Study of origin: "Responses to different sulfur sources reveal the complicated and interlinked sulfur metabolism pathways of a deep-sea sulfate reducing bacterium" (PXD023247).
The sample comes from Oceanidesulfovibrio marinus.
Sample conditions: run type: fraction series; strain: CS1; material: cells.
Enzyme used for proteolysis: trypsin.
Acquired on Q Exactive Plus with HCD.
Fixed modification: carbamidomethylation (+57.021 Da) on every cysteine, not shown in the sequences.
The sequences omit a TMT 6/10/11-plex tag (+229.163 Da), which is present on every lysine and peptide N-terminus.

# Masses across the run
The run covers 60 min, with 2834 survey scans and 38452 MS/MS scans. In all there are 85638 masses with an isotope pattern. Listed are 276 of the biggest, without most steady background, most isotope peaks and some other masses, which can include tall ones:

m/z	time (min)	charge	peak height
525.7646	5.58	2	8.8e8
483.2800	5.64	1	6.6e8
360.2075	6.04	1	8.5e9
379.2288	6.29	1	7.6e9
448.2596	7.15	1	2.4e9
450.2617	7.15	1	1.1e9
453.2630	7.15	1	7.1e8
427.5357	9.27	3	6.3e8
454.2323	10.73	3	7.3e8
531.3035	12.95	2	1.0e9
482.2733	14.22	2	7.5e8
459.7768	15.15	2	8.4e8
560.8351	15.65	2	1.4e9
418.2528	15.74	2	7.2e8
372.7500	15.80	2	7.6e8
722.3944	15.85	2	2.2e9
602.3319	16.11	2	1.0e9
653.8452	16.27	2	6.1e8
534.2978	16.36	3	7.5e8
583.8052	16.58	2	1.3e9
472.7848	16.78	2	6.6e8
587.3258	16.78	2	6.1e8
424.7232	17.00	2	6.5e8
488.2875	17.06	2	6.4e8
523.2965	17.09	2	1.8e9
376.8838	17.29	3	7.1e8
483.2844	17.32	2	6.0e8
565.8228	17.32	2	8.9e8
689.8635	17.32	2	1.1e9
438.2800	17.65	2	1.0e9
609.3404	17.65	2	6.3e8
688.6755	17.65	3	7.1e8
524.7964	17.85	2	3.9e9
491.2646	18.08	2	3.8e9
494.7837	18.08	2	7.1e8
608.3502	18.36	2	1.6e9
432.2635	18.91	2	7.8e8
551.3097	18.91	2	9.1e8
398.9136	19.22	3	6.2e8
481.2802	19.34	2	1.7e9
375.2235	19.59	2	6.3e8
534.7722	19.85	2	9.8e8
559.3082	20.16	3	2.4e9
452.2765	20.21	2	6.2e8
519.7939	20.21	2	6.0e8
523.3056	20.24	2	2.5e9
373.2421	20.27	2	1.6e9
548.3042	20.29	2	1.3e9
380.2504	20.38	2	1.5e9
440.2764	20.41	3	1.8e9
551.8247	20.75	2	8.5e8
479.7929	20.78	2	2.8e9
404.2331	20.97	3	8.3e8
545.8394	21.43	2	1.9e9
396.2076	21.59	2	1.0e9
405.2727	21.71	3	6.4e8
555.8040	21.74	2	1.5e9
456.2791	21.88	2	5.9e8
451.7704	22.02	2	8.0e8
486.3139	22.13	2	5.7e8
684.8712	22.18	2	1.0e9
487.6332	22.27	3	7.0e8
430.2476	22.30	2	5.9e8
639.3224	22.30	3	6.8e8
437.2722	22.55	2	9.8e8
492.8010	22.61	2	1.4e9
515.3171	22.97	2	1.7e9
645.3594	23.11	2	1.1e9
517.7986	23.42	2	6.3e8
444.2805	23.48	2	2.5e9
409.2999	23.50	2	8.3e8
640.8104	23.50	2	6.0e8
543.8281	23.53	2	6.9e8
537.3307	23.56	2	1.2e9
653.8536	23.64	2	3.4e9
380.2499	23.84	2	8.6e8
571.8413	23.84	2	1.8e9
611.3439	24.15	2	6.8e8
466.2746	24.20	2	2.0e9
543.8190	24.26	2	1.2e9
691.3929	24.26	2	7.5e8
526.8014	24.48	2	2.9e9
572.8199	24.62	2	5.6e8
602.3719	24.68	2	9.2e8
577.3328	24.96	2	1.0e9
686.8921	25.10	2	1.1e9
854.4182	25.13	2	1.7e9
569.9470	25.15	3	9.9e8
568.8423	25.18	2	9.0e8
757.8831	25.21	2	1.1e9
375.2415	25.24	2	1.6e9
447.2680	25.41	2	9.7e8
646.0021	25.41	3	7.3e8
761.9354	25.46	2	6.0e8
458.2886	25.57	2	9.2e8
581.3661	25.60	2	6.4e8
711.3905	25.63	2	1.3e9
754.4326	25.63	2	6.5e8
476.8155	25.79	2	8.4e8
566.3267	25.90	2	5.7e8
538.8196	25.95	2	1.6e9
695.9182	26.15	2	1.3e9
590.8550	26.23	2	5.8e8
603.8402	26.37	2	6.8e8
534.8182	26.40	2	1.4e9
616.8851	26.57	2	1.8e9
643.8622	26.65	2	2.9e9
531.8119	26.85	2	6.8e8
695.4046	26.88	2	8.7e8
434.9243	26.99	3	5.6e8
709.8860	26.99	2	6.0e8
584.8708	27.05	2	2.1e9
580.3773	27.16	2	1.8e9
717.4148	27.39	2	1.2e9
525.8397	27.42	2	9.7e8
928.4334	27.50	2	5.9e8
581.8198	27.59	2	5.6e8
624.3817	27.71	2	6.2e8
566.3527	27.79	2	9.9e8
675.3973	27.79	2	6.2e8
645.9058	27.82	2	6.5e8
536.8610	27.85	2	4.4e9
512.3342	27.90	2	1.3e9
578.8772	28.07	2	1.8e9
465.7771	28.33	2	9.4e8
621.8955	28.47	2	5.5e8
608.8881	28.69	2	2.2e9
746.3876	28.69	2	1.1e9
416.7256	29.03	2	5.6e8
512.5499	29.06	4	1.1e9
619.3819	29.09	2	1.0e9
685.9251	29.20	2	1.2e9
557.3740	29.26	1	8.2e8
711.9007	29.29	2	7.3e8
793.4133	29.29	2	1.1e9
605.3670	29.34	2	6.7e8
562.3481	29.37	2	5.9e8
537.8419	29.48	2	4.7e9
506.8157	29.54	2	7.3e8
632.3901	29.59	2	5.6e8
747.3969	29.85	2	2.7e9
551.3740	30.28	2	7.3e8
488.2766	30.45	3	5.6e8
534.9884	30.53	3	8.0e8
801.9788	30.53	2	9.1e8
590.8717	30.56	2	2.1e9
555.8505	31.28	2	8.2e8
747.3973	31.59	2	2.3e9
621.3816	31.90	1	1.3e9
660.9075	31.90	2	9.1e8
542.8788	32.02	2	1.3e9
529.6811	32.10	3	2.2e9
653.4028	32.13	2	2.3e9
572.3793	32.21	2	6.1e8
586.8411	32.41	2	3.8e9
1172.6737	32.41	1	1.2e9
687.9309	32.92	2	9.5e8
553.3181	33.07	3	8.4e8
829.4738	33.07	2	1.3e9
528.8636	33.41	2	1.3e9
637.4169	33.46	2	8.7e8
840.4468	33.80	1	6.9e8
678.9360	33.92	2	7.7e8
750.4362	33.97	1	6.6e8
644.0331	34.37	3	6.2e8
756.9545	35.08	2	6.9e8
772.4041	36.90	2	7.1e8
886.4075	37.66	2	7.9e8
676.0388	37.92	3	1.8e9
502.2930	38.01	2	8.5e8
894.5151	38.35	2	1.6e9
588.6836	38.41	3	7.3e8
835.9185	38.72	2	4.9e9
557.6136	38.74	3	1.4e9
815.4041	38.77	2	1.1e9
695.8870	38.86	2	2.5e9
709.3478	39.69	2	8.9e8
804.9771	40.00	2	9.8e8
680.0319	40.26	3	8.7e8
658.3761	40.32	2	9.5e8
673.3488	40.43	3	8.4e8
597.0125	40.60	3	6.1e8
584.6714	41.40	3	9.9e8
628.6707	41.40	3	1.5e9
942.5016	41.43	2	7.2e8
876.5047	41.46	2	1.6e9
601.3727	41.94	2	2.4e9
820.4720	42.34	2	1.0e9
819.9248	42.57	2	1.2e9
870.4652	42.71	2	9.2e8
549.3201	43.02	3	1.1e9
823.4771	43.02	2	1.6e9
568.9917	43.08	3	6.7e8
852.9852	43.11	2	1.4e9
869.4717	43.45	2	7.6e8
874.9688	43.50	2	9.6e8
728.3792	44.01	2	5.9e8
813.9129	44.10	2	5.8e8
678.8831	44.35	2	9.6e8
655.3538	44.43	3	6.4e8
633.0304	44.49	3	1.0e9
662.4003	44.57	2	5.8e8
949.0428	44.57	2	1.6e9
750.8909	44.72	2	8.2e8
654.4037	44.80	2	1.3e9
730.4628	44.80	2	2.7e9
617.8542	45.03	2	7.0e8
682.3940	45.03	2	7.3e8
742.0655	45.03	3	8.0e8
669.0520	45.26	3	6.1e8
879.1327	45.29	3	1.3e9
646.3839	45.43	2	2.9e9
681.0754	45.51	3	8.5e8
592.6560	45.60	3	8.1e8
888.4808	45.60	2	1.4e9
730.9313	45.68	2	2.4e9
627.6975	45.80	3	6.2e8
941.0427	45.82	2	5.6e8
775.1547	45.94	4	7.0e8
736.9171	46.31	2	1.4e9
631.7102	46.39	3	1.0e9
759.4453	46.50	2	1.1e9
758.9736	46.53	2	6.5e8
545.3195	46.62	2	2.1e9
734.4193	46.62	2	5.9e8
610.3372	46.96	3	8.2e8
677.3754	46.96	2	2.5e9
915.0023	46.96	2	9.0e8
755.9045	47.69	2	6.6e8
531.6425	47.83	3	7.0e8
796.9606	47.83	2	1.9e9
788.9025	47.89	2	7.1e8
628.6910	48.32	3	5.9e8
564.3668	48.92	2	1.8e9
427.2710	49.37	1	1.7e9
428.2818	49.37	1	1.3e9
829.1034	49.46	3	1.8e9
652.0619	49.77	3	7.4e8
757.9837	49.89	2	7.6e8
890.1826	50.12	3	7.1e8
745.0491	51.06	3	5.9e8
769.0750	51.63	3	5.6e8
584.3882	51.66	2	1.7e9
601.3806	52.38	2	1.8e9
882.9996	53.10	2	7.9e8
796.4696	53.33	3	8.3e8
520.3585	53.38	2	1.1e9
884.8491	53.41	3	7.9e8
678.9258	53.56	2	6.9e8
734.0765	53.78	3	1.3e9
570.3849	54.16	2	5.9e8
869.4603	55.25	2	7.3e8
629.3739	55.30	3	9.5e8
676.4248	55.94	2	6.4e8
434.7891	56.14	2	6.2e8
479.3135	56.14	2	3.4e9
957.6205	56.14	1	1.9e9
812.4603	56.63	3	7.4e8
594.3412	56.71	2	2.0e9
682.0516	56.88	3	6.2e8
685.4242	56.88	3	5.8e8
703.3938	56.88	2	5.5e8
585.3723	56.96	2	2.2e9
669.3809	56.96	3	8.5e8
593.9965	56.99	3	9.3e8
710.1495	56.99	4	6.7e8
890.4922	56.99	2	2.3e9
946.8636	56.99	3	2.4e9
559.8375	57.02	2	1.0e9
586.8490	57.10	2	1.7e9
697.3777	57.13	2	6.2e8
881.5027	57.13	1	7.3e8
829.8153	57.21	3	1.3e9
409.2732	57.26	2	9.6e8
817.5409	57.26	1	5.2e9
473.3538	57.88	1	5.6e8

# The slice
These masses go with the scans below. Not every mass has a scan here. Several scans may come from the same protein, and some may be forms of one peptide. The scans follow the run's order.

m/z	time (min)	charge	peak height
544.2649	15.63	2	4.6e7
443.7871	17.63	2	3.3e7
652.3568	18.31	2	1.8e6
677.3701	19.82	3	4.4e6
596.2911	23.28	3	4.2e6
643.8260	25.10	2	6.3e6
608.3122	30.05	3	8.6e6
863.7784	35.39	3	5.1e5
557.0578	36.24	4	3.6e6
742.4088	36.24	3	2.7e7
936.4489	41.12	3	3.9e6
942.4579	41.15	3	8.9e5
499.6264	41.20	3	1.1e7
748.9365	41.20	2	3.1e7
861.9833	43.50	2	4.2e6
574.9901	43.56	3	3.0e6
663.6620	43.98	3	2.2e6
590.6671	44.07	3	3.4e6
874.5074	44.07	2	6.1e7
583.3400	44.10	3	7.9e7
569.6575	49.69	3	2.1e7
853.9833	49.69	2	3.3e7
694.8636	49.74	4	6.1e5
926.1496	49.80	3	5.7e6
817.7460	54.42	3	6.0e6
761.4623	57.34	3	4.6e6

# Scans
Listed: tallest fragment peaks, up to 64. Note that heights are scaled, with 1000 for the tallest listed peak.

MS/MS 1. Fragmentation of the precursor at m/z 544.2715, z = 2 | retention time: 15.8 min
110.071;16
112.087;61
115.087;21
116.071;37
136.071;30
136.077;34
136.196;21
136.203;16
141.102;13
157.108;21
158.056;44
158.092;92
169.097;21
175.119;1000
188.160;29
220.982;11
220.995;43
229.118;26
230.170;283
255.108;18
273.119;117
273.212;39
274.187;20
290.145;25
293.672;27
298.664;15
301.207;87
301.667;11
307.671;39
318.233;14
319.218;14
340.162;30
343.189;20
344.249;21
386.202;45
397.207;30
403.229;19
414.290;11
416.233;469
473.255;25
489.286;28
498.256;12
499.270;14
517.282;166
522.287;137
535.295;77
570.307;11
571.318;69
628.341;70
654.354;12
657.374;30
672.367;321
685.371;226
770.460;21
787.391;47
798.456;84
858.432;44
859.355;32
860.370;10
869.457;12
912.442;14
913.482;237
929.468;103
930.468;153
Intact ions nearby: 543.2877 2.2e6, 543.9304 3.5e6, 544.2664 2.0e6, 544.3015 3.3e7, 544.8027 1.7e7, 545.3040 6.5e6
Peak identities: none
Proposed peptides: no confident match
Several fragments fit a peptide of similar m/z: ADTPALDR (2+), giving 175.12 -> y1; 290.15 -> y2; 403.23 -> y3; 416.23 -> b2; 517.28 -> b3; 571.32 -> y5; 672.37 -> y6; 685.37 -> b5; 787.39 -> y7; 798.46 -> b6; 913.48 -> b7

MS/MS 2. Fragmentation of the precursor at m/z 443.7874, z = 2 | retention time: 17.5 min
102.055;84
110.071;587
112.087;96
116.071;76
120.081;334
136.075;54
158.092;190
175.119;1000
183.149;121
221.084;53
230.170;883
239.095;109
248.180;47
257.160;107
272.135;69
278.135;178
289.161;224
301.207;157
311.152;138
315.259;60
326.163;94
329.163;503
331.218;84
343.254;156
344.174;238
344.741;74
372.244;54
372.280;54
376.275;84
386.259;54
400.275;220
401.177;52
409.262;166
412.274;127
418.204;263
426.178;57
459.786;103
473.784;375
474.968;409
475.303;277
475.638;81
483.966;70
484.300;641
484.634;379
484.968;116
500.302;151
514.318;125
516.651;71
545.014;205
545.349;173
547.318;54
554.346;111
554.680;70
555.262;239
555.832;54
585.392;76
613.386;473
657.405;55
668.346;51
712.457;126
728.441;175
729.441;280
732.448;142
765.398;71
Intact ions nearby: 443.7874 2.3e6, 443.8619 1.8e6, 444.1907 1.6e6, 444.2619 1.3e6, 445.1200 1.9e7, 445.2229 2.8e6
Peak identities: 175.12 -> y1 +R; 301.21 -> b1 +A; 372.24 -> b2 +A; 500.30 -> b4 +AG; 613.39 -> b5 +L; 712.46 -> b6 +V; 158.09 -> y1-NH3; 257.16 -> y2-NH3; 585.39 -> a5; 112.09 -> R-NH3 immonium; 230.17 -> intact tag
Proposed peptides:
  AAAGLVR, moderate
From: ABC transporter ATP-binding protein (livG, A0A6P1ZK91), if the peptide is right
Apparently also in the isolation window: TKEEFKPIHENR (5+), giving 289.16 -> y2; 418.20 -> y3; 555.26 -> y4; 668.35 -> y5; 765.40 -> y6

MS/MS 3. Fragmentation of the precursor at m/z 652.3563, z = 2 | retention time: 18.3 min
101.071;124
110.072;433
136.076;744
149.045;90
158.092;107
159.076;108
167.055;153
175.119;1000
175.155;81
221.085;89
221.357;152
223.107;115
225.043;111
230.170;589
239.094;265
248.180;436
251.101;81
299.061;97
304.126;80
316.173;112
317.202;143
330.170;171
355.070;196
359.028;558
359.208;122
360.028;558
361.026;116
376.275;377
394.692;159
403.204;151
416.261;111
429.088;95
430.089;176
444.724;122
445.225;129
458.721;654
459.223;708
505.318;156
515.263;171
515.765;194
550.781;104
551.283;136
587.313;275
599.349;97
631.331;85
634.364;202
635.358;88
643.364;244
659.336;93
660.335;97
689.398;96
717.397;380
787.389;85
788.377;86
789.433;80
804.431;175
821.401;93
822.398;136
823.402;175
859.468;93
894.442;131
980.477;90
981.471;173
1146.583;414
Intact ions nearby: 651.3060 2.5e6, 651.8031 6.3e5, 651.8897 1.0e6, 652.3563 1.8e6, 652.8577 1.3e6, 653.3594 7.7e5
Peak identities: 175.12 -> y1 +R; 587.31 -> y5; 787.39 -> y7 +AE; 317.20 -> b1 +S; 717.40 -> b5; 804.43 -> b6 +S; 158.09 -> y1-NH3; 689.40 -> a5; 230.17 -> intact tag
Proposed peptides:
  SSLAESPVER, very strong
From: SprA-related family protein (E8L03_19355, A0ABX6NJW1)

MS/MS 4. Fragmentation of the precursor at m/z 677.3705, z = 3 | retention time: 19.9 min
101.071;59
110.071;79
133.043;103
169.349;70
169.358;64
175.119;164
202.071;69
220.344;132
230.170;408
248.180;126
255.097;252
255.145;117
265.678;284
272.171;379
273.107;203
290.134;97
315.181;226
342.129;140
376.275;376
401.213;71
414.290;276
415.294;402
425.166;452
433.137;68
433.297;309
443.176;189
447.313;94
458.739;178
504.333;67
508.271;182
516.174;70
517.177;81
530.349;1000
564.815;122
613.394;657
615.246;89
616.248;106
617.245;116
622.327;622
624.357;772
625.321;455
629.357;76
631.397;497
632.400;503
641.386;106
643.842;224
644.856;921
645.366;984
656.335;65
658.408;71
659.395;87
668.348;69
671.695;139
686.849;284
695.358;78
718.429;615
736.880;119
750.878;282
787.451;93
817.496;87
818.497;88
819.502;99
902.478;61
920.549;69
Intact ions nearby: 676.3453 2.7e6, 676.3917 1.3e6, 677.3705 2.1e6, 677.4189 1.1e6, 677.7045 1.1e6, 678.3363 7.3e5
Peak identities: 376.28 -> y1 +K; 433.30 -> y2 +G; 530.35 -> y3 +P; 265.68 -> y3^2; 658.41 -> y4 +Q; 787.45 -> y5 +E; 902.48 -> y6 +D; 629.36 -> b3 +RQD; 315.18 -> b3^2; 458.74 -> b6^2 +GTE; 508.27 -> b7^2 +V; 564.82 -> b8^2 +L; 622.33 -> b9^2 +D; 686.85 -> b10^2 +E; 750.88 -> b11^2 +Q; 641.39 -> y4-NH3; 671.70 -> parent-NH3^3; 101.07 -> Q immonium; 230.17 -> intact tag
Proposed peptides:
  RQDGTEVLDEQPGK, very strong
From: Hydantoinase B/oxoprolinase family protein (E8L03_14580, A0ABX6NHM8)

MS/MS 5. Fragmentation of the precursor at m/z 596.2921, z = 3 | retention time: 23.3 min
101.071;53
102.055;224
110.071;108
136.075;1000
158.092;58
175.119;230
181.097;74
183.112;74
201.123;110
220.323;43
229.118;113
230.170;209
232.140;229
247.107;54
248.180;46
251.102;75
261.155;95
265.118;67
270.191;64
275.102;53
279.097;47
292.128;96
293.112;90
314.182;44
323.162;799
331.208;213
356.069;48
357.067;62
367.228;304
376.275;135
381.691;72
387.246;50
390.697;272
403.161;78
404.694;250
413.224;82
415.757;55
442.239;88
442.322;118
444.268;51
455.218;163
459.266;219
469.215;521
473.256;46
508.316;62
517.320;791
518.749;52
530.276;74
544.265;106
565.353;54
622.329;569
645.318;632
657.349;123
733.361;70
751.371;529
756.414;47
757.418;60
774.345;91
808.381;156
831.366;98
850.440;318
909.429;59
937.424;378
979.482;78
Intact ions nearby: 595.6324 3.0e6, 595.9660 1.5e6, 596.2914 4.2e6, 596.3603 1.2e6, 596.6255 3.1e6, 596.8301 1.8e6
Peak identities: 175.12 -> y1 +R; 232.14 -> y2 +G; 331.21 -> y3 +V; 459.27 -> y4 +Q; 622.33 -> y5 +Y; 751.37 -> y6 +E; 850.44 -> y7 +V; 979.48 -> y8 +E; 367.23 -> b1 +H; 645.32 -> b3 +YD; 323.16 -> b3^2; 808.38 -> b4 +Y; 404.69 -> b4^2; 937.42 -> b5 +E; 469.22 -> b5^2; 518.75 -> b6^2 +V; 158.09 -> y1-NH3; 314.18 -> y3-NH3; 442.24 -> y4-NH3; 733.36 -> y6-H2O; 909.43 -> a5; 201.12 -> internal EV-CO; 229.12 -> internal EV; 251.10 -> internal YD-CO; 265.12 -> internal YE-CO; 275.10 -> internal YE-H2O; 279.10 -> internal YD; 292.13 -> internal YQ; 293.11 -> internal YE; 101.07 -> Q immonium; 102.06 -> E immonium; 110.07 -> H immonium; 136.08 -> Y immonium; 230.17 -> intact tag
Proposed peptides:
  HYDYEVEYQVGR, very strong
From: Type II secretion system F family protein (DQK91_13420, A0A6P1ZG46)

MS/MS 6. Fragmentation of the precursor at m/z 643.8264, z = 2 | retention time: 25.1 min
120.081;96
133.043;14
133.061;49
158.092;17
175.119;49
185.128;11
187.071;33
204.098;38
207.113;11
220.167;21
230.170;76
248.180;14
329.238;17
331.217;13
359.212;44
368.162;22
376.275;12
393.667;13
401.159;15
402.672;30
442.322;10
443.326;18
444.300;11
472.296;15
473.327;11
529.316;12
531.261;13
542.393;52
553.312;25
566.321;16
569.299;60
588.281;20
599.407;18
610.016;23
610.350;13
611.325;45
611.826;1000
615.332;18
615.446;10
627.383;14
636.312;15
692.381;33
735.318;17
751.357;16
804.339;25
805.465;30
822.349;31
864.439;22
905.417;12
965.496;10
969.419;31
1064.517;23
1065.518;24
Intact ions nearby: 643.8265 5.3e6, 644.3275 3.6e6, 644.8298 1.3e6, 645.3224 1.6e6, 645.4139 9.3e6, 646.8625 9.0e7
Peak identities: 175.12 -> y1 +R; 359.21 -> b1 +E; 472.30 -> b2 +I; 529.32 -> b3 +G; 692.38 -> b4 +Y; 805.47 -> b5 +I; 965.50 -> b6 +C; 158.09 -> y1-NH3; 751.36 -> y6-CH4SO; 864.44 -> y7-CH4SO; 331.22 -> a1; 444.30 -> a2; 611.83 -> parent-CH4SO^2; 133.04 -> C(cam) immonium; 230.17 -> intact tag
Proposed peptides:
  EIGYICM[+15.9949]R, strong
From: tRNA (adenine(58)-N(1))-methyltransferase TrmI (DQK91_10115, A0A6P1ZGX2)

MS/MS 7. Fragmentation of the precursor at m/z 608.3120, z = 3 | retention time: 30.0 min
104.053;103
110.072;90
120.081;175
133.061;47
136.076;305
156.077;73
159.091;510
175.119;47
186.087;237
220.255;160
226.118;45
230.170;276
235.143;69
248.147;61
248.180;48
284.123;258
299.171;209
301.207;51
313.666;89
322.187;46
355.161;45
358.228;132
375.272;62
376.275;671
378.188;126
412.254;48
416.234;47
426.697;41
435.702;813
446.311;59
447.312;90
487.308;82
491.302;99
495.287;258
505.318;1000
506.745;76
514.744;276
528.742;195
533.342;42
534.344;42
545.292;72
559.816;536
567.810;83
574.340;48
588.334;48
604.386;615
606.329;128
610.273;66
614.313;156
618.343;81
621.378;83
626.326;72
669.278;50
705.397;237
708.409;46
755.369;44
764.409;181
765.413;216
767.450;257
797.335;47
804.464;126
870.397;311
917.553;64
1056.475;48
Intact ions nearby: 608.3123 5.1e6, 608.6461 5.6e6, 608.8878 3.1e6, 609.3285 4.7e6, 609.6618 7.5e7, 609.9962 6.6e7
Peak identities: 376.28 -> y1 +K; 505.32 -> y2 +E; 604.39 -> y3 +V; 767.45 -> y4 +Y; 358.23 -> b1 +Q; 495.29 -> b2 +H; 248.15 -> b2^2; 626.33 -> b3 +M; 313.67 -> b3^2; 755.37 -> b4 +E; 378.19 -> b4^2; 870.40 -> b5 +D; 435.70 -> b5^2; 1056.48 -> b6 +W; 528.74 -> b6^2; 610.27 -> b7^2 +Y; 487.31 -> y2-H2O; 426.70 -> b5-H2O^2; 104.05 -> M immonium; 110.07 -> H immonium; 136.08 -> Y immonium; 159.09 -> W immonium; 230.17 -> intact tag
Proposed peptides:
  QHMEDWYVEK, very strong
From: Tripartite ATP-independent transporter solute receptor, DctP family (E8L03_12825, A0ABX6NGK5)

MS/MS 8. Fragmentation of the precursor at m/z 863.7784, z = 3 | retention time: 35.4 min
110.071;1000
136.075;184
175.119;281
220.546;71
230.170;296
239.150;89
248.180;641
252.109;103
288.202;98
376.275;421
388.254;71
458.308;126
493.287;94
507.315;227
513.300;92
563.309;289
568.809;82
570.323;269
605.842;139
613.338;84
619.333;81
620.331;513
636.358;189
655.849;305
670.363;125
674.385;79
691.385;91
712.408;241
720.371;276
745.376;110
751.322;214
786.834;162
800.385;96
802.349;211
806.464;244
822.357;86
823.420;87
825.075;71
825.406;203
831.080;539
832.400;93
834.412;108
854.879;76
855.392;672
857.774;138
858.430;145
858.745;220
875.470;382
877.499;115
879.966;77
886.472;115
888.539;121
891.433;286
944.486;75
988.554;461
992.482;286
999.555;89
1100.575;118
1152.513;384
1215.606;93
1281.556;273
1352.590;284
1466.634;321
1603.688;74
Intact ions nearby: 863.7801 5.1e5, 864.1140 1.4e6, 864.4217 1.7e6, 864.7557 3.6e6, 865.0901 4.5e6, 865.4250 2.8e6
Peak identities: 175.12 -> y1 +R; 944.49 -> y8; 1100.58 -> y10 +GV; 1215.61 -> y11 +D; 886.47 -> b6; 999.56 -> b7 +I; 568.81 -> b8^2 +H; 619.33 -> b9^2 +T; 745.38 -> b11^2 +HD; 823.42 -> b13^2 +GV; 879.97 -> b14^2 +I; 857.77 -> parent-H2O^3; 110.07 -> H immonium; 230.17 -> intact tag
Proposed peptides:
  VLEEGEIHTHDGVIPMEEVAR, strong
From: tRNA (adenine(58)-N(1))-methyltransferase TrmI (DQK91_10115, A0A6P1ZGX2)

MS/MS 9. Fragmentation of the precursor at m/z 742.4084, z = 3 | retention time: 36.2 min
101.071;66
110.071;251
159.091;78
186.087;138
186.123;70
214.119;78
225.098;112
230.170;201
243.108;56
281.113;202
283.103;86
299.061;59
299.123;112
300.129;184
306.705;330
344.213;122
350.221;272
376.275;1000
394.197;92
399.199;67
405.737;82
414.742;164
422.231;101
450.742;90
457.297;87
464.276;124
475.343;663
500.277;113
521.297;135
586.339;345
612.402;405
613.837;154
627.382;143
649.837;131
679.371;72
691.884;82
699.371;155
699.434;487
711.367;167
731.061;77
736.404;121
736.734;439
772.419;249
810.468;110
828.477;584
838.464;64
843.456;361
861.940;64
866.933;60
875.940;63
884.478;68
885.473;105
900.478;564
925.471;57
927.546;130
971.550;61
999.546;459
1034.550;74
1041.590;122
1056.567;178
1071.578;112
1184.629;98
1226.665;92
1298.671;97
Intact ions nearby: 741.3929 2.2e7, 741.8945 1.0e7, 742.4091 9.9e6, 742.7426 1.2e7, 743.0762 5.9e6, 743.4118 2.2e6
Peak identities: 376.28 -> y1 +K; 475.34 -> y2 +V; 612.40 -> y3 +H; 306.71 -> y3^2; 699.43 -> y4 +S; 350.22 -> y4^2; 828.48 -> y5 +E; 414.74 -> y5^2; 927.55 -> y6 +V; 464.28 -> y6^2; 1041.59 -> y7 +N; 521.30 -> y7^2; 1226.67 -> y9 +GQ; 613.84 -> y9^2; 691.88 -> y11^2 +GV; 344.21 -> b1 +N; 457.30 -> b2 +L; 586.34 -> b3 +E; 772.42 -> b4 +W; 843.46 -> b5 +A; 900.48 -> b6 +G; 999.55 -> b7 +V; 1056.57 -> b8 +G; 1184.63 -> b9 +Q; 1298.67 -> b10 +N; 875.94 -> b14^2; 925.47 -> b15^2 +V; 810.47 -> y5-H2O; 405.74 -> y5-H2O^2; 866.93 -> b14-H2O^2; 971.55 -> a7; 736.40 -> parent-H2O^3; 736.73 -> parent-NH3^3; 186.09 -> internal GQ; 186.12 -> internal NV-CO; 214.12 -> internal NV; 225.10 -> internal SH; 243.11 -> internal QN; 300.13 -> internal GQN; 399.20 -> internal VGQN; 101.07 -> Q immonium; 110.07 -> H immonium; 159.09 -> W immonium; 230.17 -> intact tag
Proposed peptides:
  NLEWAGVGQNVESHVK, very strong
From: tRNA (adenine(58)-N(1))-methyltransferase TrmI (DQK91_10115, A0A6P1ZGX2)

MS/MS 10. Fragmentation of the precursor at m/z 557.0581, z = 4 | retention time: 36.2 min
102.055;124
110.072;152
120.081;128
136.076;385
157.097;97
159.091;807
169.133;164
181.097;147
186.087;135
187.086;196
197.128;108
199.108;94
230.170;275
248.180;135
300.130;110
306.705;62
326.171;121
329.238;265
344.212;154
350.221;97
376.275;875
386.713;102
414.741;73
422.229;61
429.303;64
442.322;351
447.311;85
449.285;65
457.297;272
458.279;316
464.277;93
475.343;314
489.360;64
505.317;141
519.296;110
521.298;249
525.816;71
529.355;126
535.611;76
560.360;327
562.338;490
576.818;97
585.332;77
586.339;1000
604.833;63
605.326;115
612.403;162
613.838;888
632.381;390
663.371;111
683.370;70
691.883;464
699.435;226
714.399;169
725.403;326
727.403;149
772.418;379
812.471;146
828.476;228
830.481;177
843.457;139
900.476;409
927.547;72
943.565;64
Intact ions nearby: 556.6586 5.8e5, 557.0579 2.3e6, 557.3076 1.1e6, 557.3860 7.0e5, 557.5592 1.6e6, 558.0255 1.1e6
The same neutral mass as scan 9, at another charge and at about the same time. The peaks in common include scan 9's y4^2, y5, y5^2, y6, y6^2, y7^2, y9^2 and y11^2.
Peak identities: 376.28 -> y1 +K; 475.34 -> y2 +V; 612.40 -> y3 +H; 306.71 -> y3^2; 699.44 -> y4 +S; 350.22 -> y4^2; 828.48 -> y5 +E; 414.74 -> y5^2; 927.55 -> y6 +V; 464.28 -> y6^2; 521.30 -> y7^2 +N; 585.33 -> y8^2 +Q; 613.84 -> y9^2 +G; 663.37 -> y10^2 +V; 691.88 -> y11^2 +G; 727.40 -> y12^2 +A; 344.21 -> b1 +N; 457.30 -> b2 +L; 586.34 -> b3 +E; 772.42 -> b4 +W; 843.46 -> b5 +A; 900.48 -> b6 +G; 576.82 -> y8-NH3^2; 604.83 -> y9-H2O^2; 605.33 -> y9-NH3^2; 683.37 -> y11-NH3^2; 429.30 -> a2; 157.10 -> internal GV; 186.09 -> internal GQ; 300.13 -> internal GQN; 102.06 -> E immonium; 110.07 -> H immonium; 159.09 -> W immonium; 230.17 -> intact tag
Proposed peptides:
  NLEWAGVGQNVESHVK, very strong
From: tRNA (adenine(58)-N(1))-methyltransferase TrmI (DQK91_10115, A0A6P1ZGX2)

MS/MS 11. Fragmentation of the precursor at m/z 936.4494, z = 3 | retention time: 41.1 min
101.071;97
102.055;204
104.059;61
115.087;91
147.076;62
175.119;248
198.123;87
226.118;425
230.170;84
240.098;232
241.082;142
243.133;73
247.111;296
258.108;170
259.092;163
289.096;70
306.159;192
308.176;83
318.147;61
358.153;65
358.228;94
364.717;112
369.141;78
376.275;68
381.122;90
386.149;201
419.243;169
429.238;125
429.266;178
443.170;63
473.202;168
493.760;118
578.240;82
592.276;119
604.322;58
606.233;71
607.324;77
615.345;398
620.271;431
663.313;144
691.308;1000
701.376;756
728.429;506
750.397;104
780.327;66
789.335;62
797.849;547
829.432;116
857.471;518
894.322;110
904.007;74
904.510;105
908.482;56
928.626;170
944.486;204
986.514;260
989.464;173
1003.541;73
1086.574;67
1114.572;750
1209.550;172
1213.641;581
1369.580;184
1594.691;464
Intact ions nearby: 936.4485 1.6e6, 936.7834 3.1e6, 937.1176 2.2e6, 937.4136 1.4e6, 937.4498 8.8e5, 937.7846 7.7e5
Peak identities: 175.12 -> y1 +R; 306.16 -> y2 +M; 419.24 -> y3 +I; 604.32 -> y5 +GQ; 701.38 -> y6 +P; 829.43 -> y7 +Q; 989.46 -> y8 +C; 1209.55 -> y10 +GY; 1369.58 -> y11 +C; 1594.69 -> y13 +PQ; 797.85 -> y13^2; 358.23 -> b1 +Q; 429.27 -> b2 +A; 615.35 -> b3 +W; 728.43 -> b4 +L; 857.47 -> b5 +E; 986.51 -> b6 +E; 1114.57 -> b7 +Q; 1213.64 -> b8 +V; 789.34 -> y13-NH3^2; 1086.57 -> a7; 198.12 -> internal PQ-CO; 226.12 -> internal PQ; 240.10 -> internal EQ-H2O; 241.08 -> internal EE-H2O; 243.13 -> internal LE; 258.11 -> internal EQ; 259.09 -> internal EE; 289.10 -> internal QC; 381.12 -> internal CGY; 386.15 -> internal PQC; 443.17 -> internal PQCG; 606.23 -> internal PQCGY; 101.07 -> Q immonium; 102.06 -> E immonium; 230.17 -> intact tag
Proposed peptides:
  QAWLEEQVPQCGYCQPGQIMR, very strong
From: (2Fe-2S)-binding protein (E8L03_08225, A0ABX6NGT5)

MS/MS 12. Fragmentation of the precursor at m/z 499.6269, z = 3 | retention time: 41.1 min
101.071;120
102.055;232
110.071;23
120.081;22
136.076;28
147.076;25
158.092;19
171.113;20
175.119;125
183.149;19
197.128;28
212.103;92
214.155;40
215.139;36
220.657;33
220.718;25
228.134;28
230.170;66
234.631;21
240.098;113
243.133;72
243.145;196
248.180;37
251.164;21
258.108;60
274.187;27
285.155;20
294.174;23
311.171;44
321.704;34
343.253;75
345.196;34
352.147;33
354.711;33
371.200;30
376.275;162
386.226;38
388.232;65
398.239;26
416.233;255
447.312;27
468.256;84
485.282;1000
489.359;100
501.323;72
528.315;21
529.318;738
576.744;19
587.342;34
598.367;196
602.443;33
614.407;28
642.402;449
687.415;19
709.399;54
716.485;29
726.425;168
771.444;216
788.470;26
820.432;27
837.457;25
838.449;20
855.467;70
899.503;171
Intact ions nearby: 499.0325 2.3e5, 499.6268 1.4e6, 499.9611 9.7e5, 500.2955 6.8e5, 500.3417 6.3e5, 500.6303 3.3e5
Peak identities: 175.12 -> y1 +R; 274.19 -> y2 +V; 388.23 -> y3 +N; 485.28 -> y4 +P; 243.15 -> y4^2; 598.37 -> y5 +L; 726.43 -> y6 +Q; 855.47 -> y7 +E; 345.20 -> b1 +D; 416.23 -> b2 +A; 529.32 -> b3 +I; 642.40 -> b4 +L; 771.44 -> b5 +E; 899.50 -> b6 +Q; 158.09 -> y1-NH3; 371.20 -> y3-NH3; 468.26 -> y4-NH3; 234.63 -> y4-NH3^2; 709.40 -> y6-NH3; 837.46 -> y7-H2O; 501.32 -> a3; 614.41 -> a4; 212.10 -> internal PN; 215.14 -> internal LE-CO; 240.10 -> internal EQ-H2O; 243.13 -> internal LE; 258.11 -> internal EQ; 311.17 -> internal PNV; 101.07 -> Q immonium; 102.06 -> E immonium; 230.17 -> intact tag
Proposed peptides:
  DAILEQLPNVR, very strong
From: Tripartite ATP-independent transporter solute receptor, DctP family (E8L03_12825, A0ABX6NGK5)

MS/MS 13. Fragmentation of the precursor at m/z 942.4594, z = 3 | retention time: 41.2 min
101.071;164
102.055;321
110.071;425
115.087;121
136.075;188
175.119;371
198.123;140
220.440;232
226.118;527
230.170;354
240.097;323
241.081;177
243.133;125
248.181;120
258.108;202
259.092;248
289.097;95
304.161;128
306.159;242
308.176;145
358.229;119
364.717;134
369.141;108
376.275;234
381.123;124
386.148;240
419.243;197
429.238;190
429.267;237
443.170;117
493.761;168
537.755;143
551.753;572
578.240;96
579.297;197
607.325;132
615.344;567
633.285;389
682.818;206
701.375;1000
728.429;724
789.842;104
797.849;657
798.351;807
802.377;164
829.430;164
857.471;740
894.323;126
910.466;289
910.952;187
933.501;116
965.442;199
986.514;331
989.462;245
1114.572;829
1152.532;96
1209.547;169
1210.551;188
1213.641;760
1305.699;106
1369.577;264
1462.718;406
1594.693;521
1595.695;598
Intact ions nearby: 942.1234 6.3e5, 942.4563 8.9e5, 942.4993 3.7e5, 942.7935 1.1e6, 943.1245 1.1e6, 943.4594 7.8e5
Peak identities: 175.12 -> y1 +R; 306.16 -> y2 +M; 419.24 -> y3 +I; 701.38 -> y6 +PGQ; 829.43 -> y7 +Q; 989.46 -> y8 +C; 1152.53 -> y9 +Y; 1209.55 -> y10 +G; 1369.58 -> y11 +C; 358.23 -> b1 +Q; 429.27 -> b2 +A; 615.34 -> b3 +W; 728.43 -> b4 +L; 857.47 -> b5 +E; 986.51 -> b6 +E; 1114.57 -> b7 +Q; 1213.64 -> b8 +V; 381.12 -> internal CGY; 386.15 -> internal CQP; 443.17 -> internal CQPG; 101.07 -> Q immonium; 102.06 -> E immonium; 136.08 -> Y immonium; 230.17 -> intact tag; 1210.55 -> y10+i
Proposed peptides:
  QAWLEEQVP[+15.9949]QCGYCQPGQIMR isolated at M+2, strong
From: (2Fe-2S)-binding protein (E8L03_08225, A0ABX6NGT5)

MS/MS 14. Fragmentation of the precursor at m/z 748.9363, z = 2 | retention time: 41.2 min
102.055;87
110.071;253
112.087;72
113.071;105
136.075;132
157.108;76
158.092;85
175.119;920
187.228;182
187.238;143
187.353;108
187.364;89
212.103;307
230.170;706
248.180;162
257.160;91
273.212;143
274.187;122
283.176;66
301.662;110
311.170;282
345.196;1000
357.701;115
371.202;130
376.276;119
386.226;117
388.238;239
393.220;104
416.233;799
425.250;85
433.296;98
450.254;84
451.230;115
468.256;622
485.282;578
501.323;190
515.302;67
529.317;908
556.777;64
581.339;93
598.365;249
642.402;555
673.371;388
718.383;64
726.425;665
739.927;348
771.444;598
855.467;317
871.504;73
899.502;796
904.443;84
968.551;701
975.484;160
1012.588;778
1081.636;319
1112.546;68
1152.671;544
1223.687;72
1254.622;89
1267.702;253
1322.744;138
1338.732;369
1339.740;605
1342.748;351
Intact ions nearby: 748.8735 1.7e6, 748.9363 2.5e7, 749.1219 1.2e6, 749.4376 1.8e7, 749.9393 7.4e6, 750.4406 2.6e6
Same neutral mass as scan 12, at another charge and at about the same time. Shared peaks include scan 12's b5, b6, y1, y2, y4, y5, y6 and y7.
Peak identities: 175.12 -> y1 +R; 274.19 -> y2 +V; 485.28 -> y4 +PN; 598.37 -> y5 +L; 726.43 -> y6 +Q; 855.47 -> y7 +E; 968.55 -> y8 +L; 1081.64 -> y9 +I; 1152.67 -> y10 +A; 345.20 -> b1 +D; 416.23 -> b2 +A; 529.32 -> b3 +I; 642.40 -> b4 +L; 771.44 -> b5 +E; 899.50 -> b6 +Q; 1012.59 -> b7 +L; 1223.69 -> b9 +PN; 1322.74 -> b10 +V; 157.11 -> y1-H2O; 158.09 -> y1-NH3; 257.16 -> y2-NH3; 371.20 -> y3-NH3; 468.26 -> y4-NH3; 581.34 -> y5-NH3; 388.24 -> a2; 501.32 -> a3; 871.50 -> a6; 739.93 -> parent-H2O^2; 212.10 -> internal PN; 311.17 -> internal PNV; 102.06 -> E immonium; 112.09 -> R-NH3 immonium; 230.17 -> intact tag
Proposed peptides:
  DAILEQLPNVR, very strong
From: Tripartite ATP-independent transporter solute receptor, DctP family (E8L03_12825, A0ABX6NGK5)

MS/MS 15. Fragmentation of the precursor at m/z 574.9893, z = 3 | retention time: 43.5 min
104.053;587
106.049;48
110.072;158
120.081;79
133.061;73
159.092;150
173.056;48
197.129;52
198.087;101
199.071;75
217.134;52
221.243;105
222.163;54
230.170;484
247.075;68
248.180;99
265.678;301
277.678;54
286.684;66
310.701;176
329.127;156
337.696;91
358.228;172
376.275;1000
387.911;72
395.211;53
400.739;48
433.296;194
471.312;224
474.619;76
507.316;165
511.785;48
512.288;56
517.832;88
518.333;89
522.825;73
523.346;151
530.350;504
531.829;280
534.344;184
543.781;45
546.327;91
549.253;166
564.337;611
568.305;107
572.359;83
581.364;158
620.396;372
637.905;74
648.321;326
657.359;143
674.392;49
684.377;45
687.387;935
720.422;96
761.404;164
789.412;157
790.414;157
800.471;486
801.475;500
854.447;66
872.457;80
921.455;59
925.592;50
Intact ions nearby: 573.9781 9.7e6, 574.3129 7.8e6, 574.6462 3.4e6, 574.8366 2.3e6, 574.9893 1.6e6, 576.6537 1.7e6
Peak identities: 376.28 -> y1 +K; 523.35 -> y2 +F; 620.40 -> y3 +P; 310.70 -> y3^2; 549.25 -> b3 +GDM[+15.9949]; 648.32 -> b4 +V; 761.40 -> b5 +I; 104.05 -> M immonium; 120.08 -> F immonium; 230.17 -> intact tag
Proposed peptides:
  GDM[+15.9949]VILNDPFK, very strong
From: Hydantoinase B/oxoprolinase family protein (E8L03_14580, A0ABX6NHM8)

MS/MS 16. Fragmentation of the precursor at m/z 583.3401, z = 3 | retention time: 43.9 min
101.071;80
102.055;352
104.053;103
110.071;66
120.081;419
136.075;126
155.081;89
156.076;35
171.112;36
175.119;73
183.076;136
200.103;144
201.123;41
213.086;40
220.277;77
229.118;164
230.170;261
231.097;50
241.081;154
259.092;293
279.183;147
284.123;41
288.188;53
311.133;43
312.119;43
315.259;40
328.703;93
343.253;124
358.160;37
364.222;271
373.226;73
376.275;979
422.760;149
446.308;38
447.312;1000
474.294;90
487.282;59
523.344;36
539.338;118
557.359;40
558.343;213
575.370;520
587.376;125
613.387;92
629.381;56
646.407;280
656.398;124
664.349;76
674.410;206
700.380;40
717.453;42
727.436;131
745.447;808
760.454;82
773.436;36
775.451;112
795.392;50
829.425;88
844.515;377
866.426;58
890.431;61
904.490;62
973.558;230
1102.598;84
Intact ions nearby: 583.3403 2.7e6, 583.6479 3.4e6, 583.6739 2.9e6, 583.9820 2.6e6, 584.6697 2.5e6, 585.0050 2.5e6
Peak identities: 376.28 -> y1 +K; 447.31 -> y2 +A; 575.37 -> y3 +Q; 288.19 -> y3^2; 646.41 -> y4 +A; 775.45 -> y5 +E; 904.49 -> y6 +E; 343.25 -> b1 +I; 474.29 -> b2 +M; 587.38 -> b3 +L; 674.41 -> b4 +S; 745.45 -> b5 +A; 844.52 -> b6 +V; 973.56 -> b7 +E; 1102.60 -> b8 +E; 557.36 -> y3-H2O; 558.34 -> y3-NH3; 629.38 -> y4-NH3; 656.40 -> b4-H2O; 727.44 -> b5-H2O; 315.26 -> a1; 717.45 -> a5; 171.11 -> internal AV; 200.10 -> internal AQ; 201.12 -> internal LS; 229.12 -> internal VE; 231.10 -> internal EE-CO; 241.08 -> internal EE-H2O; 259.09 -> internal EE; 358.16 -> internal VEE; 101.07 -> Q immonium; 102.06 -> E immonium; 104.05 -> M immonium; 230.17 -> intact tag
Proposed peptides:
  IMLSAVEEAQAK, very strong
From: Tripartite ATP-independent transporter solute receptor, DctP family (E8L03_12825, A0ABX6NGK5)

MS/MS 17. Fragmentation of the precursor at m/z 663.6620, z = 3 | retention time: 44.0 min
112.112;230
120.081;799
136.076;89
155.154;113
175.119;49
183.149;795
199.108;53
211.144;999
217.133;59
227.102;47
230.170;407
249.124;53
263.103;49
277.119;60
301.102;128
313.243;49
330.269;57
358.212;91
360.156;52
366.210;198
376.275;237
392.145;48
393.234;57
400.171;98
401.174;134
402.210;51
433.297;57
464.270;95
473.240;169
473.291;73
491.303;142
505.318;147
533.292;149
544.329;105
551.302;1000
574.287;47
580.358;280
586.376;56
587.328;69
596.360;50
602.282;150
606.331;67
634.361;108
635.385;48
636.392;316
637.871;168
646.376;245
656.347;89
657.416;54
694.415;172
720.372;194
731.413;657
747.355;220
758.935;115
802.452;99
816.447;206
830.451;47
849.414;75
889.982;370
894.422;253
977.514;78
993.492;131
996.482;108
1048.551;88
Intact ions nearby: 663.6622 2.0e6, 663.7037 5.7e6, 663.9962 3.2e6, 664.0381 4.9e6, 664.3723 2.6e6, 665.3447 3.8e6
Peak identities: 491.30 -> y2 +KD; 606.33 -> y3 +D; 720.37 -> y4 +N; 849.41 -> y5 +E; 996.48 -> y6 +F; 587.33 -> b3 +LDE; 747.36 -> b4 +C; 894.42 -> b5 +F; 993.49 -> b6 +V; 473.29 -> y2-H2O; 120.08 -> F immonium; 230.17 -> intact tag
Proposed peptides:
  LDECFVFENDKD, very strong
From: Adenylyl-sulfate kinase (cysC, A0ABX6NHG8)

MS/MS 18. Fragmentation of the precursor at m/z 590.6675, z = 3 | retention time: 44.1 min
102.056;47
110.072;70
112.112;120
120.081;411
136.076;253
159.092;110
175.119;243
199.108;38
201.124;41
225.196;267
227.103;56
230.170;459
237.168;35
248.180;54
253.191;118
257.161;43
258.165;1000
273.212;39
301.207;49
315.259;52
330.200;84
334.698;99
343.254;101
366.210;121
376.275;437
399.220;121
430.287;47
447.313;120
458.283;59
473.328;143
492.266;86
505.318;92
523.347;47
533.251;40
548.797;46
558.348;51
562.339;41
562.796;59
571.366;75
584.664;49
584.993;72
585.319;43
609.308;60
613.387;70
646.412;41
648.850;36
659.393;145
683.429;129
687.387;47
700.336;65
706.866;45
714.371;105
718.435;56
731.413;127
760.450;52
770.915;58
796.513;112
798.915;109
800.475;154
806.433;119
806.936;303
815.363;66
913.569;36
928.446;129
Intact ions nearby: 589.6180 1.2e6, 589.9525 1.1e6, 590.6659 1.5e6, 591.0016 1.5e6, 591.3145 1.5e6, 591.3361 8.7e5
Against scan 16, the neutral mass is about 21.98 Da heavier. Shared peaks include scan 16's b1, y1, y2 and y4.
Peak identities: 376.28 -> y1 +K; 447.31 -> y2 +A; 646.41 -> y4 +AQ; 399.22 -> y5^2 +E[+21.9819]; 548.80 -> y8^2 +AVE; 648.85 -> y10^2 +LS; 714.37 -> y11^2 +M; 343.25 -> b1 +I; 430.29 -> y2-NH3; 558.35 -> y3-NH3; 315.26 -> a1; 584.66 -> parent-H2O^3; 584.99 -> parent-NH3^3; 102.06 -> E immonium; 230.17 -> intact tag
Proposed peptides:
  IMLSAVEEAQAK, carrying a sodium ion in place of a proton (+21.982 Da) at an undetermined site, moderate
From: Tripartite ATP-independent transporter solute receptor, DctP family (E8L03_12825, A0ABX6NGK5), if the peptide is right

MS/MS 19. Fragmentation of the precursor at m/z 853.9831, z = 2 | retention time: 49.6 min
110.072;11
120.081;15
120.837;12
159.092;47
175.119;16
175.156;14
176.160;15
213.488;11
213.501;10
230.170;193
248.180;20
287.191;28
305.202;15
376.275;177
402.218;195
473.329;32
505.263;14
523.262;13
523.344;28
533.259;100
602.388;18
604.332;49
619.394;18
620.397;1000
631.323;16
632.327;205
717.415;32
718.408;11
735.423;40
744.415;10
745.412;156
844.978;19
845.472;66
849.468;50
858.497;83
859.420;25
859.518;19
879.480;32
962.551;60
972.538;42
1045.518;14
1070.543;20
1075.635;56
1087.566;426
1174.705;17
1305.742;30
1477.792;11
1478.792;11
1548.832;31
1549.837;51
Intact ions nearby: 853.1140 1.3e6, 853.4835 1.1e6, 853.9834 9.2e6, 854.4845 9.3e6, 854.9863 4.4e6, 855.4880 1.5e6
Relative to scan 15, this peptide measures about 15.99 Da lighter. Recurring here: that scan's y1, y2 and y3. Moved by the same mass: scan 15's b3 to 533.26, b4 to 632.33, b5 to 745.41.
Peak identities: 376.28 -> y1 +K; 523.34 -> y2 +F; 620.40 -> y3 +P; 735.42 -> y4 +D; 849.47 -> y5 +N; 962.55 -> y6 +L; 1075.64 -> y7 +I; 1174.71 -> y8 +V; 1305.74 -> y9 +M; 287.19 -> b1 +G; 402.22 -> b2 +D; 533.26 -> b3 +M; 632.33 -> b4 +V; 745.41 -> b5 +I; 858.50 -> b6 +L; 972.54 -> b7 +N; 1087.57 -> b8 +D; 602.39 -> y3-H2O; 717.42 -> y4-H2O; 1070.54 -> b8-NH3; 505.26 -> a3; 604.33 -> a4; 844.98 -> parent-H2O^2; 845.47 -> parent-NH3^2; 120.08 -> F immonium; 230.17 -> intact tag
Proposed peptides:
  GDMVILNDPFK, very strong
From: Hydantoinase B/oxoprolinase family protein (E8L03_14580, A0ABX6NHM8)

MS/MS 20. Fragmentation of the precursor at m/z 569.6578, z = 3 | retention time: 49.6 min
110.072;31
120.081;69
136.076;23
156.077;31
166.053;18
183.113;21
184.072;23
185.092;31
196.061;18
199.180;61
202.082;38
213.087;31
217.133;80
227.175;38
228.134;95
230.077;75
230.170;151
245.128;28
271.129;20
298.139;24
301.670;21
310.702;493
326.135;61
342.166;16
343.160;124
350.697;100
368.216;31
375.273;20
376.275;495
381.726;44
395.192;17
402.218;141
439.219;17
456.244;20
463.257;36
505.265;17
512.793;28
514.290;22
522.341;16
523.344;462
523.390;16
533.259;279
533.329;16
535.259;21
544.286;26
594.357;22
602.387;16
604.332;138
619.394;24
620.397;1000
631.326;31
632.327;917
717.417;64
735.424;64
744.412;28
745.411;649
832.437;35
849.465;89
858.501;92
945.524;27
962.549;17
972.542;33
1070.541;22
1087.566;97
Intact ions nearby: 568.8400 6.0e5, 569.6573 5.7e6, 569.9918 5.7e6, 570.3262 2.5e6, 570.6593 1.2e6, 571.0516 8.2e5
The same neutral mass as scan 19, at another charge and at about the same time. Shared peaks include scan 19's b7, b8, y1, y2, y3, y4, y5 and y6.
Peak identities: 376.28 -> y1 +K; 523.34 -> y2 +F; 620.40 -> y3 +P; 310.70 -> y3^2; 735.42 -> y4 +D; 368.22 -> y4^2; 849.47 -> y5 +N; 962.55 -> y6 +L; 402.22 -> b2 +GD; 533.26 -> b3 +M; 632.33 -> b4 +V; 745.41 -> b5 +I; 858.50 -> b6 +L; 972.54 -> b7 +N; 1087.57 -> b8 +D; 602.39 -> y3-H2O; 717.42 -> y4-H2O; 832.44 -> y5-NH3; 945.52 -> y6-NH3; 1070.54 -> b8-NH3; 505.27 -> a3; 604.33 -> a4; 185.09 -> internal DP-CO; 199.18 -> internal IL-CO; 202.08 -> internal ND-CO; 213.09 -> internal DP; 217.13 -> internal PF-CO; 227.18 -> internal IL; 228.13 -> internal LN; 230.08 -> internal ND; 245.13 -> internal PF; 343.16 -> internal LND; 456.24 -> internal ILND; 120.08 -> F immonium; 230.17 -> intact tag
Proposed peptides:
  GDMVILNDPFK, very strong
From: Hydantoinase B/oxoprolinase family protein (E8L03_14580, A0ABX6NHM8)

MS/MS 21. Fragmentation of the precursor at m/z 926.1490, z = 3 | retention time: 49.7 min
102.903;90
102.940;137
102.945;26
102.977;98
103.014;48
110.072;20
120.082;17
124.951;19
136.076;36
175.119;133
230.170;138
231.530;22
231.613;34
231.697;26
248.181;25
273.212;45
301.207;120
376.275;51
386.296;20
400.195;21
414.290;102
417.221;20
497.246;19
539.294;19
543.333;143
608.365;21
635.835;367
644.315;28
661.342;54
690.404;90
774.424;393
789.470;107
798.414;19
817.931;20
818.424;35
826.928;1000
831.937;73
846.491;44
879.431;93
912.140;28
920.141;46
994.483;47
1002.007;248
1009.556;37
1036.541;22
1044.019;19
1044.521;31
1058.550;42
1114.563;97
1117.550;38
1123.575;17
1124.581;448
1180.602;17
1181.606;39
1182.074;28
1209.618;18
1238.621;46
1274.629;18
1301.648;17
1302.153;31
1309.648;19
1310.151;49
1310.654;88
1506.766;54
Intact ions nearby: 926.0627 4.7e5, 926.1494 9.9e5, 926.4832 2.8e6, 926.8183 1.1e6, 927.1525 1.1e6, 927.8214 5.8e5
Peak identities: 175.12 -> y1 +R; 417.22 -> y4 +GGQ; 661.34 -> y6 +PF; 774.42 -> y7 +L; 1114.56 -> y11; 635.84 -> y12^2 +R; 798.41 -> y15^2 +PLD; 826.93 -> y16^2 +G; 994.48 -> y19^2 +GYD; 1044.02 -> y20^2 +V; 1117.55 -> y21^2 +F; 1182.07 -> y22^2 +E; 1238.62 -> y23^2 +L; 301.21 -> b1 +A; 414.29 -> b2 +L; 543.33 -> b3 +E; 690.40 -> b4 +F; 789.47 -> b5 +V; 846.49 -> b6 +G; 1009.56 -> b7 +Y; 1124.58 -> b8 +D; 1181.61 -> b9 +G; 1506.77 -> b12 +PLD; 831.94 -> b13^2 +R; 1002.01 -> b17^2; 1058.55 -> b18^2 +L; 1180.60 -> b20^2 +PF; 1301.65 -> b23^2 +GGQ; 400.20 -> y4-NH3; 644.32 -> y6-NH3; 817.93 -> y16-H2O^2; 273.21 -> a1; 386.30 -> a2; 920.14 -> parent-H2O^3; 120.08 -> F immonium; 136.08 -> Y immonium; 230.17 -> intact tag; 1044.52 -> y20^2+i; 1302.15 -> b23^2+i
Proposed peptides:
  ALEFVGYDGPLDRPAGDLPFGGQR, very strong
From: ABC transporter ATP-binding protein (livG, A0A6P1ZK91)

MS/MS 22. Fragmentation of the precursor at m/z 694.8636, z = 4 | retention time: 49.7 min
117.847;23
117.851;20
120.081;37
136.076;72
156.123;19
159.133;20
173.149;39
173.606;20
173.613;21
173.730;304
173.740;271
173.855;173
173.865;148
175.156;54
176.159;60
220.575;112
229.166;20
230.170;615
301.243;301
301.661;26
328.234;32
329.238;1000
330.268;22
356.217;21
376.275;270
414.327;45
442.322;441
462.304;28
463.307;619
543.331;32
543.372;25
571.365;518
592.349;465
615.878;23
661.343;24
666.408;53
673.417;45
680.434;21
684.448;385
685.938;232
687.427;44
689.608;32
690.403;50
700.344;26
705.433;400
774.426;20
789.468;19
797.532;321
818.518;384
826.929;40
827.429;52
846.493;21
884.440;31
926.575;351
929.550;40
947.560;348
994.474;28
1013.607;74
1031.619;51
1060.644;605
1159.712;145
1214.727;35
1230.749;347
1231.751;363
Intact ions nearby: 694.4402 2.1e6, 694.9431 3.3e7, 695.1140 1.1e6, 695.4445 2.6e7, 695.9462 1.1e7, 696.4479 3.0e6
The same neutral mass as scan 21, at another charge and at about the same time. Shared peaks include that scan's b3, b4, b5, b6, y6, y7, y16^2 and y19^2.
Peak identities: 661.34 -> y6; 774.43 -> y7 +L; 826.93 -> y16^2; 884.44 -> y17^2 +D; 994.47 -> y19^2 +GY; 543.33 -> b3 +ALE; 690.40 -> b4 +F; 789.47 -> b5 +V; 846.49 -> b6 +G; 120.08 -> F immonium; 136.08 -> Y immonium; 230.17 -> intact tag; 827.43 -> y16^2+i
Proposed peptides:
  ALEFVGYDGPLDRPAGDLPFGGQR, strong
From: ABC transporter ATP-binding protein (livG, A0A6P1ZK91)
Apparently also in the isolation window: VIELLESK (2+), giving 376.28 -> y1; 442.32 -> b2; 463.31 -> y2; 571.37 -> b3; 592.35 -> y3; 684.45 -> b4; 705.43 -> y4; 797.53 -> b5; 818.52 -> y5; 926.58 -> b6; 947.56 -> y6; 1013.61 -> b7; 1060.64 -> y7

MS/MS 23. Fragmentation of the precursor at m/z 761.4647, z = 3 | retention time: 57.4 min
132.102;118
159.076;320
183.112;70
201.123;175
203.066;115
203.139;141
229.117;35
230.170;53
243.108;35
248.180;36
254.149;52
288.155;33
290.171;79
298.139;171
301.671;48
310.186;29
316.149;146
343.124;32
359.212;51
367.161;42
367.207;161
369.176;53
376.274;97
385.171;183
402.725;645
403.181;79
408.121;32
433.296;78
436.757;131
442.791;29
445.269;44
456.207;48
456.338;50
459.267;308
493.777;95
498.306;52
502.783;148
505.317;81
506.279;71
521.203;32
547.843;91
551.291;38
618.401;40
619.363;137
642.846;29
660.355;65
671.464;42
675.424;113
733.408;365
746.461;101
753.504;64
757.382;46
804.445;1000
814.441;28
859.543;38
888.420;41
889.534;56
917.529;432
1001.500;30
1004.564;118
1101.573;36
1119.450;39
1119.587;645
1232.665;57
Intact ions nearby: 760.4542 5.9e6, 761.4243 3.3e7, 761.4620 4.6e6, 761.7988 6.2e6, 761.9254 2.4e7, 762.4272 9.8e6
Peak identities: 376.27 -> y1 +K; 505.32 -> y2 +E; 618.40 -> y3 +L; 675.42 -> y4 +G; 746.46 -> y5 +A; 859.54 -> y6 +L; 456.34 -> b2 +LL; 753.50 -> b5 +PTV; 230.17 -> intact tag
Proposed peptides:
  LLPTVNQVSELLAGLEK, strong
From: tRNA (adenine(58)-N(1))-methyltransferase TrmI (DQK91_10115, A0A6P1ZGX2)

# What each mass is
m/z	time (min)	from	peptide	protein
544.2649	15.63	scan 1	unknown	-
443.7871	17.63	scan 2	AAAGLVR (uncertain)	livG, if the peptide is right
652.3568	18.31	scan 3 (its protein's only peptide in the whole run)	SSLAESPVER	SprA-related family protein (A0ABX6NJW1) (rests on one peptide)
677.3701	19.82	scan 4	RQDGTEVLDEQPGK	Hydantoinase B/oxoprolinase family protein (A0ABX6NHM8)
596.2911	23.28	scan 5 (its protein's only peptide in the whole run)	HYDYEVEYQVGR	Type II secretion system F family protein (A0A6P1ZG46) (rests on one peptide)
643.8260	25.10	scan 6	EIGYICM[+15.9949]R	tRNA (adenine(58)-N(1))-methyltransferase TrmI (A0A6P1ZGX2)
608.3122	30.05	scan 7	QHMEDWYVEK	Tripartite ATP-independent transporter solute receptor, DctP family (A0ABX6NGK5)
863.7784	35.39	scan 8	VLEEGEIHTHDGVIPMEEVAR	tRNA (adenine(58)-N(1))-methyltransferase TrmI (A0A6P1ZGX2)
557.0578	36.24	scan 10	NLEWAGVGQNVESHVK	tRNA (adenine(58)-N(1))-methyltransferase TrmI (A0A6P1ZGX2)
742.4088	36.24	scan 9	NLEWAGVGQNVESHVK	tRNA (adenine(58)-N(1))-methyltransferase TrmI (A0A6P1ZGX2)
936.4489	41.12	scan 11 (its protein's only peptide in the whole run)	QAWLEEQVPQCGYCQPGQIMR	(2Fe-2S)-binding protein (A0ABX6NGT5) (rests on one peptide)
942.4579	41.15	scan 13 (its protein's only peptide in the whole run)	QAWLEEQVP[+15.9949]QCGYCQPGQIMR isolated at M+2	(2Fe-2S)-binding protein (A0ABX6NGT5) (rests on one peptide)
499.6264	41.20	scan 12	DAILEQLPNVR	Tripartite ATP-independent transporter solute receptor, DctP family (A0ABX6NGK5)
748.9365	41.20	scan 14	DAILEQLPNVR	Tripartite ATP-independent transporter solute receptor, DctP family (A0ABX6NGK5)
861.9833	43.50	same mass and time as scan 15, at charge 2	GDM[+15.9949]VILNDPFK	Hydantoinase B/oxoprolinase family protein (A0ABX6NHM8)
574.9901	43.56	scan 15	GDM[+15.9949]VILNDPFK	Hydantoinase B/oxoprolinase family protein (A0ABX6NHM8)
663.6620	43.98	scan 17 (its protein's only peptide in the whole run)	LDECFVFENDKD	cysC (rests on one peptide)
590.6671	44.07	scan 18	IMLSAVEEAQAK, carrying a sodium ion in place of a proton (+21.982 Da) at an undetermined site (uncertain)	Tripartite ATP-independent transporter solute receptor, DctP family (A0ABX6NGK5), if the peptide is right
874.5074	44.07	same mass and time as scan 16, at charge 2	IMLSAVEEAQAK	Tripartite ATP-independent transporter solute receptor, DctP family (A0ABX6NGK5)
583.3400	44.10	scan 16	IMLSAVEEAQAK	Tripartite ATP-independent transporter solute receptor, DctP family (A0ABX6NGK5)
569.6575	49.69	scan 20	GDMVILNDPFK	Hydantoinase B/oxoprolinase family protein (A0ABX6NHM8)
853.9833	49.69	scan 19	GDMVILNDPFK	Hydantoinase B/oxoprolinase family protein (A0ABX6NHM8)
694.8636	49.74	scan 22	ALEFVGYDGPLDRPAGDLPFGGQR	livG
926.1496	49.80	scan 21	ALEFVGYDGPLDRPAGDLPFGGQR	livG
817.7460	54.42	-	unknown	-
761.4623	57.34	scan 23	LLPTVNQVSELLAGLEK	tRNA (adenine(58)-N(1))-methyltransferase TrmI (A0A6P1ZGX2)

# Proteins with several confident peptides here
- Scans 4, 15, 19 and 20: 2 peptides of Hydantoinase B/oxoprolinase family protein (E8L03_14580, A0ABX6NHM8). These scans cover residues 82-92 and 489-502 of its 526 residues.
- Scans 6, 8, 9, 10 and 23: 4 peptides of tRNA (adenine(58)-N(1))-methyltransferase TrmI (DQK91_10115, A0A6P1ZGX2). These scans cover residues 24-44, 84-91, 140-155 and 196-212 of its 312 residues.
- Scans 7, 12, 14 and 16: 3 peptides of Tripartite ATP-independent transporter solute receptor, DctP family (E8L03_12825, A0ABX6NGK5). These scans cover residues 143-153, 321-330 and 338-349 of its 353 residues. Scan 18 may belong here too.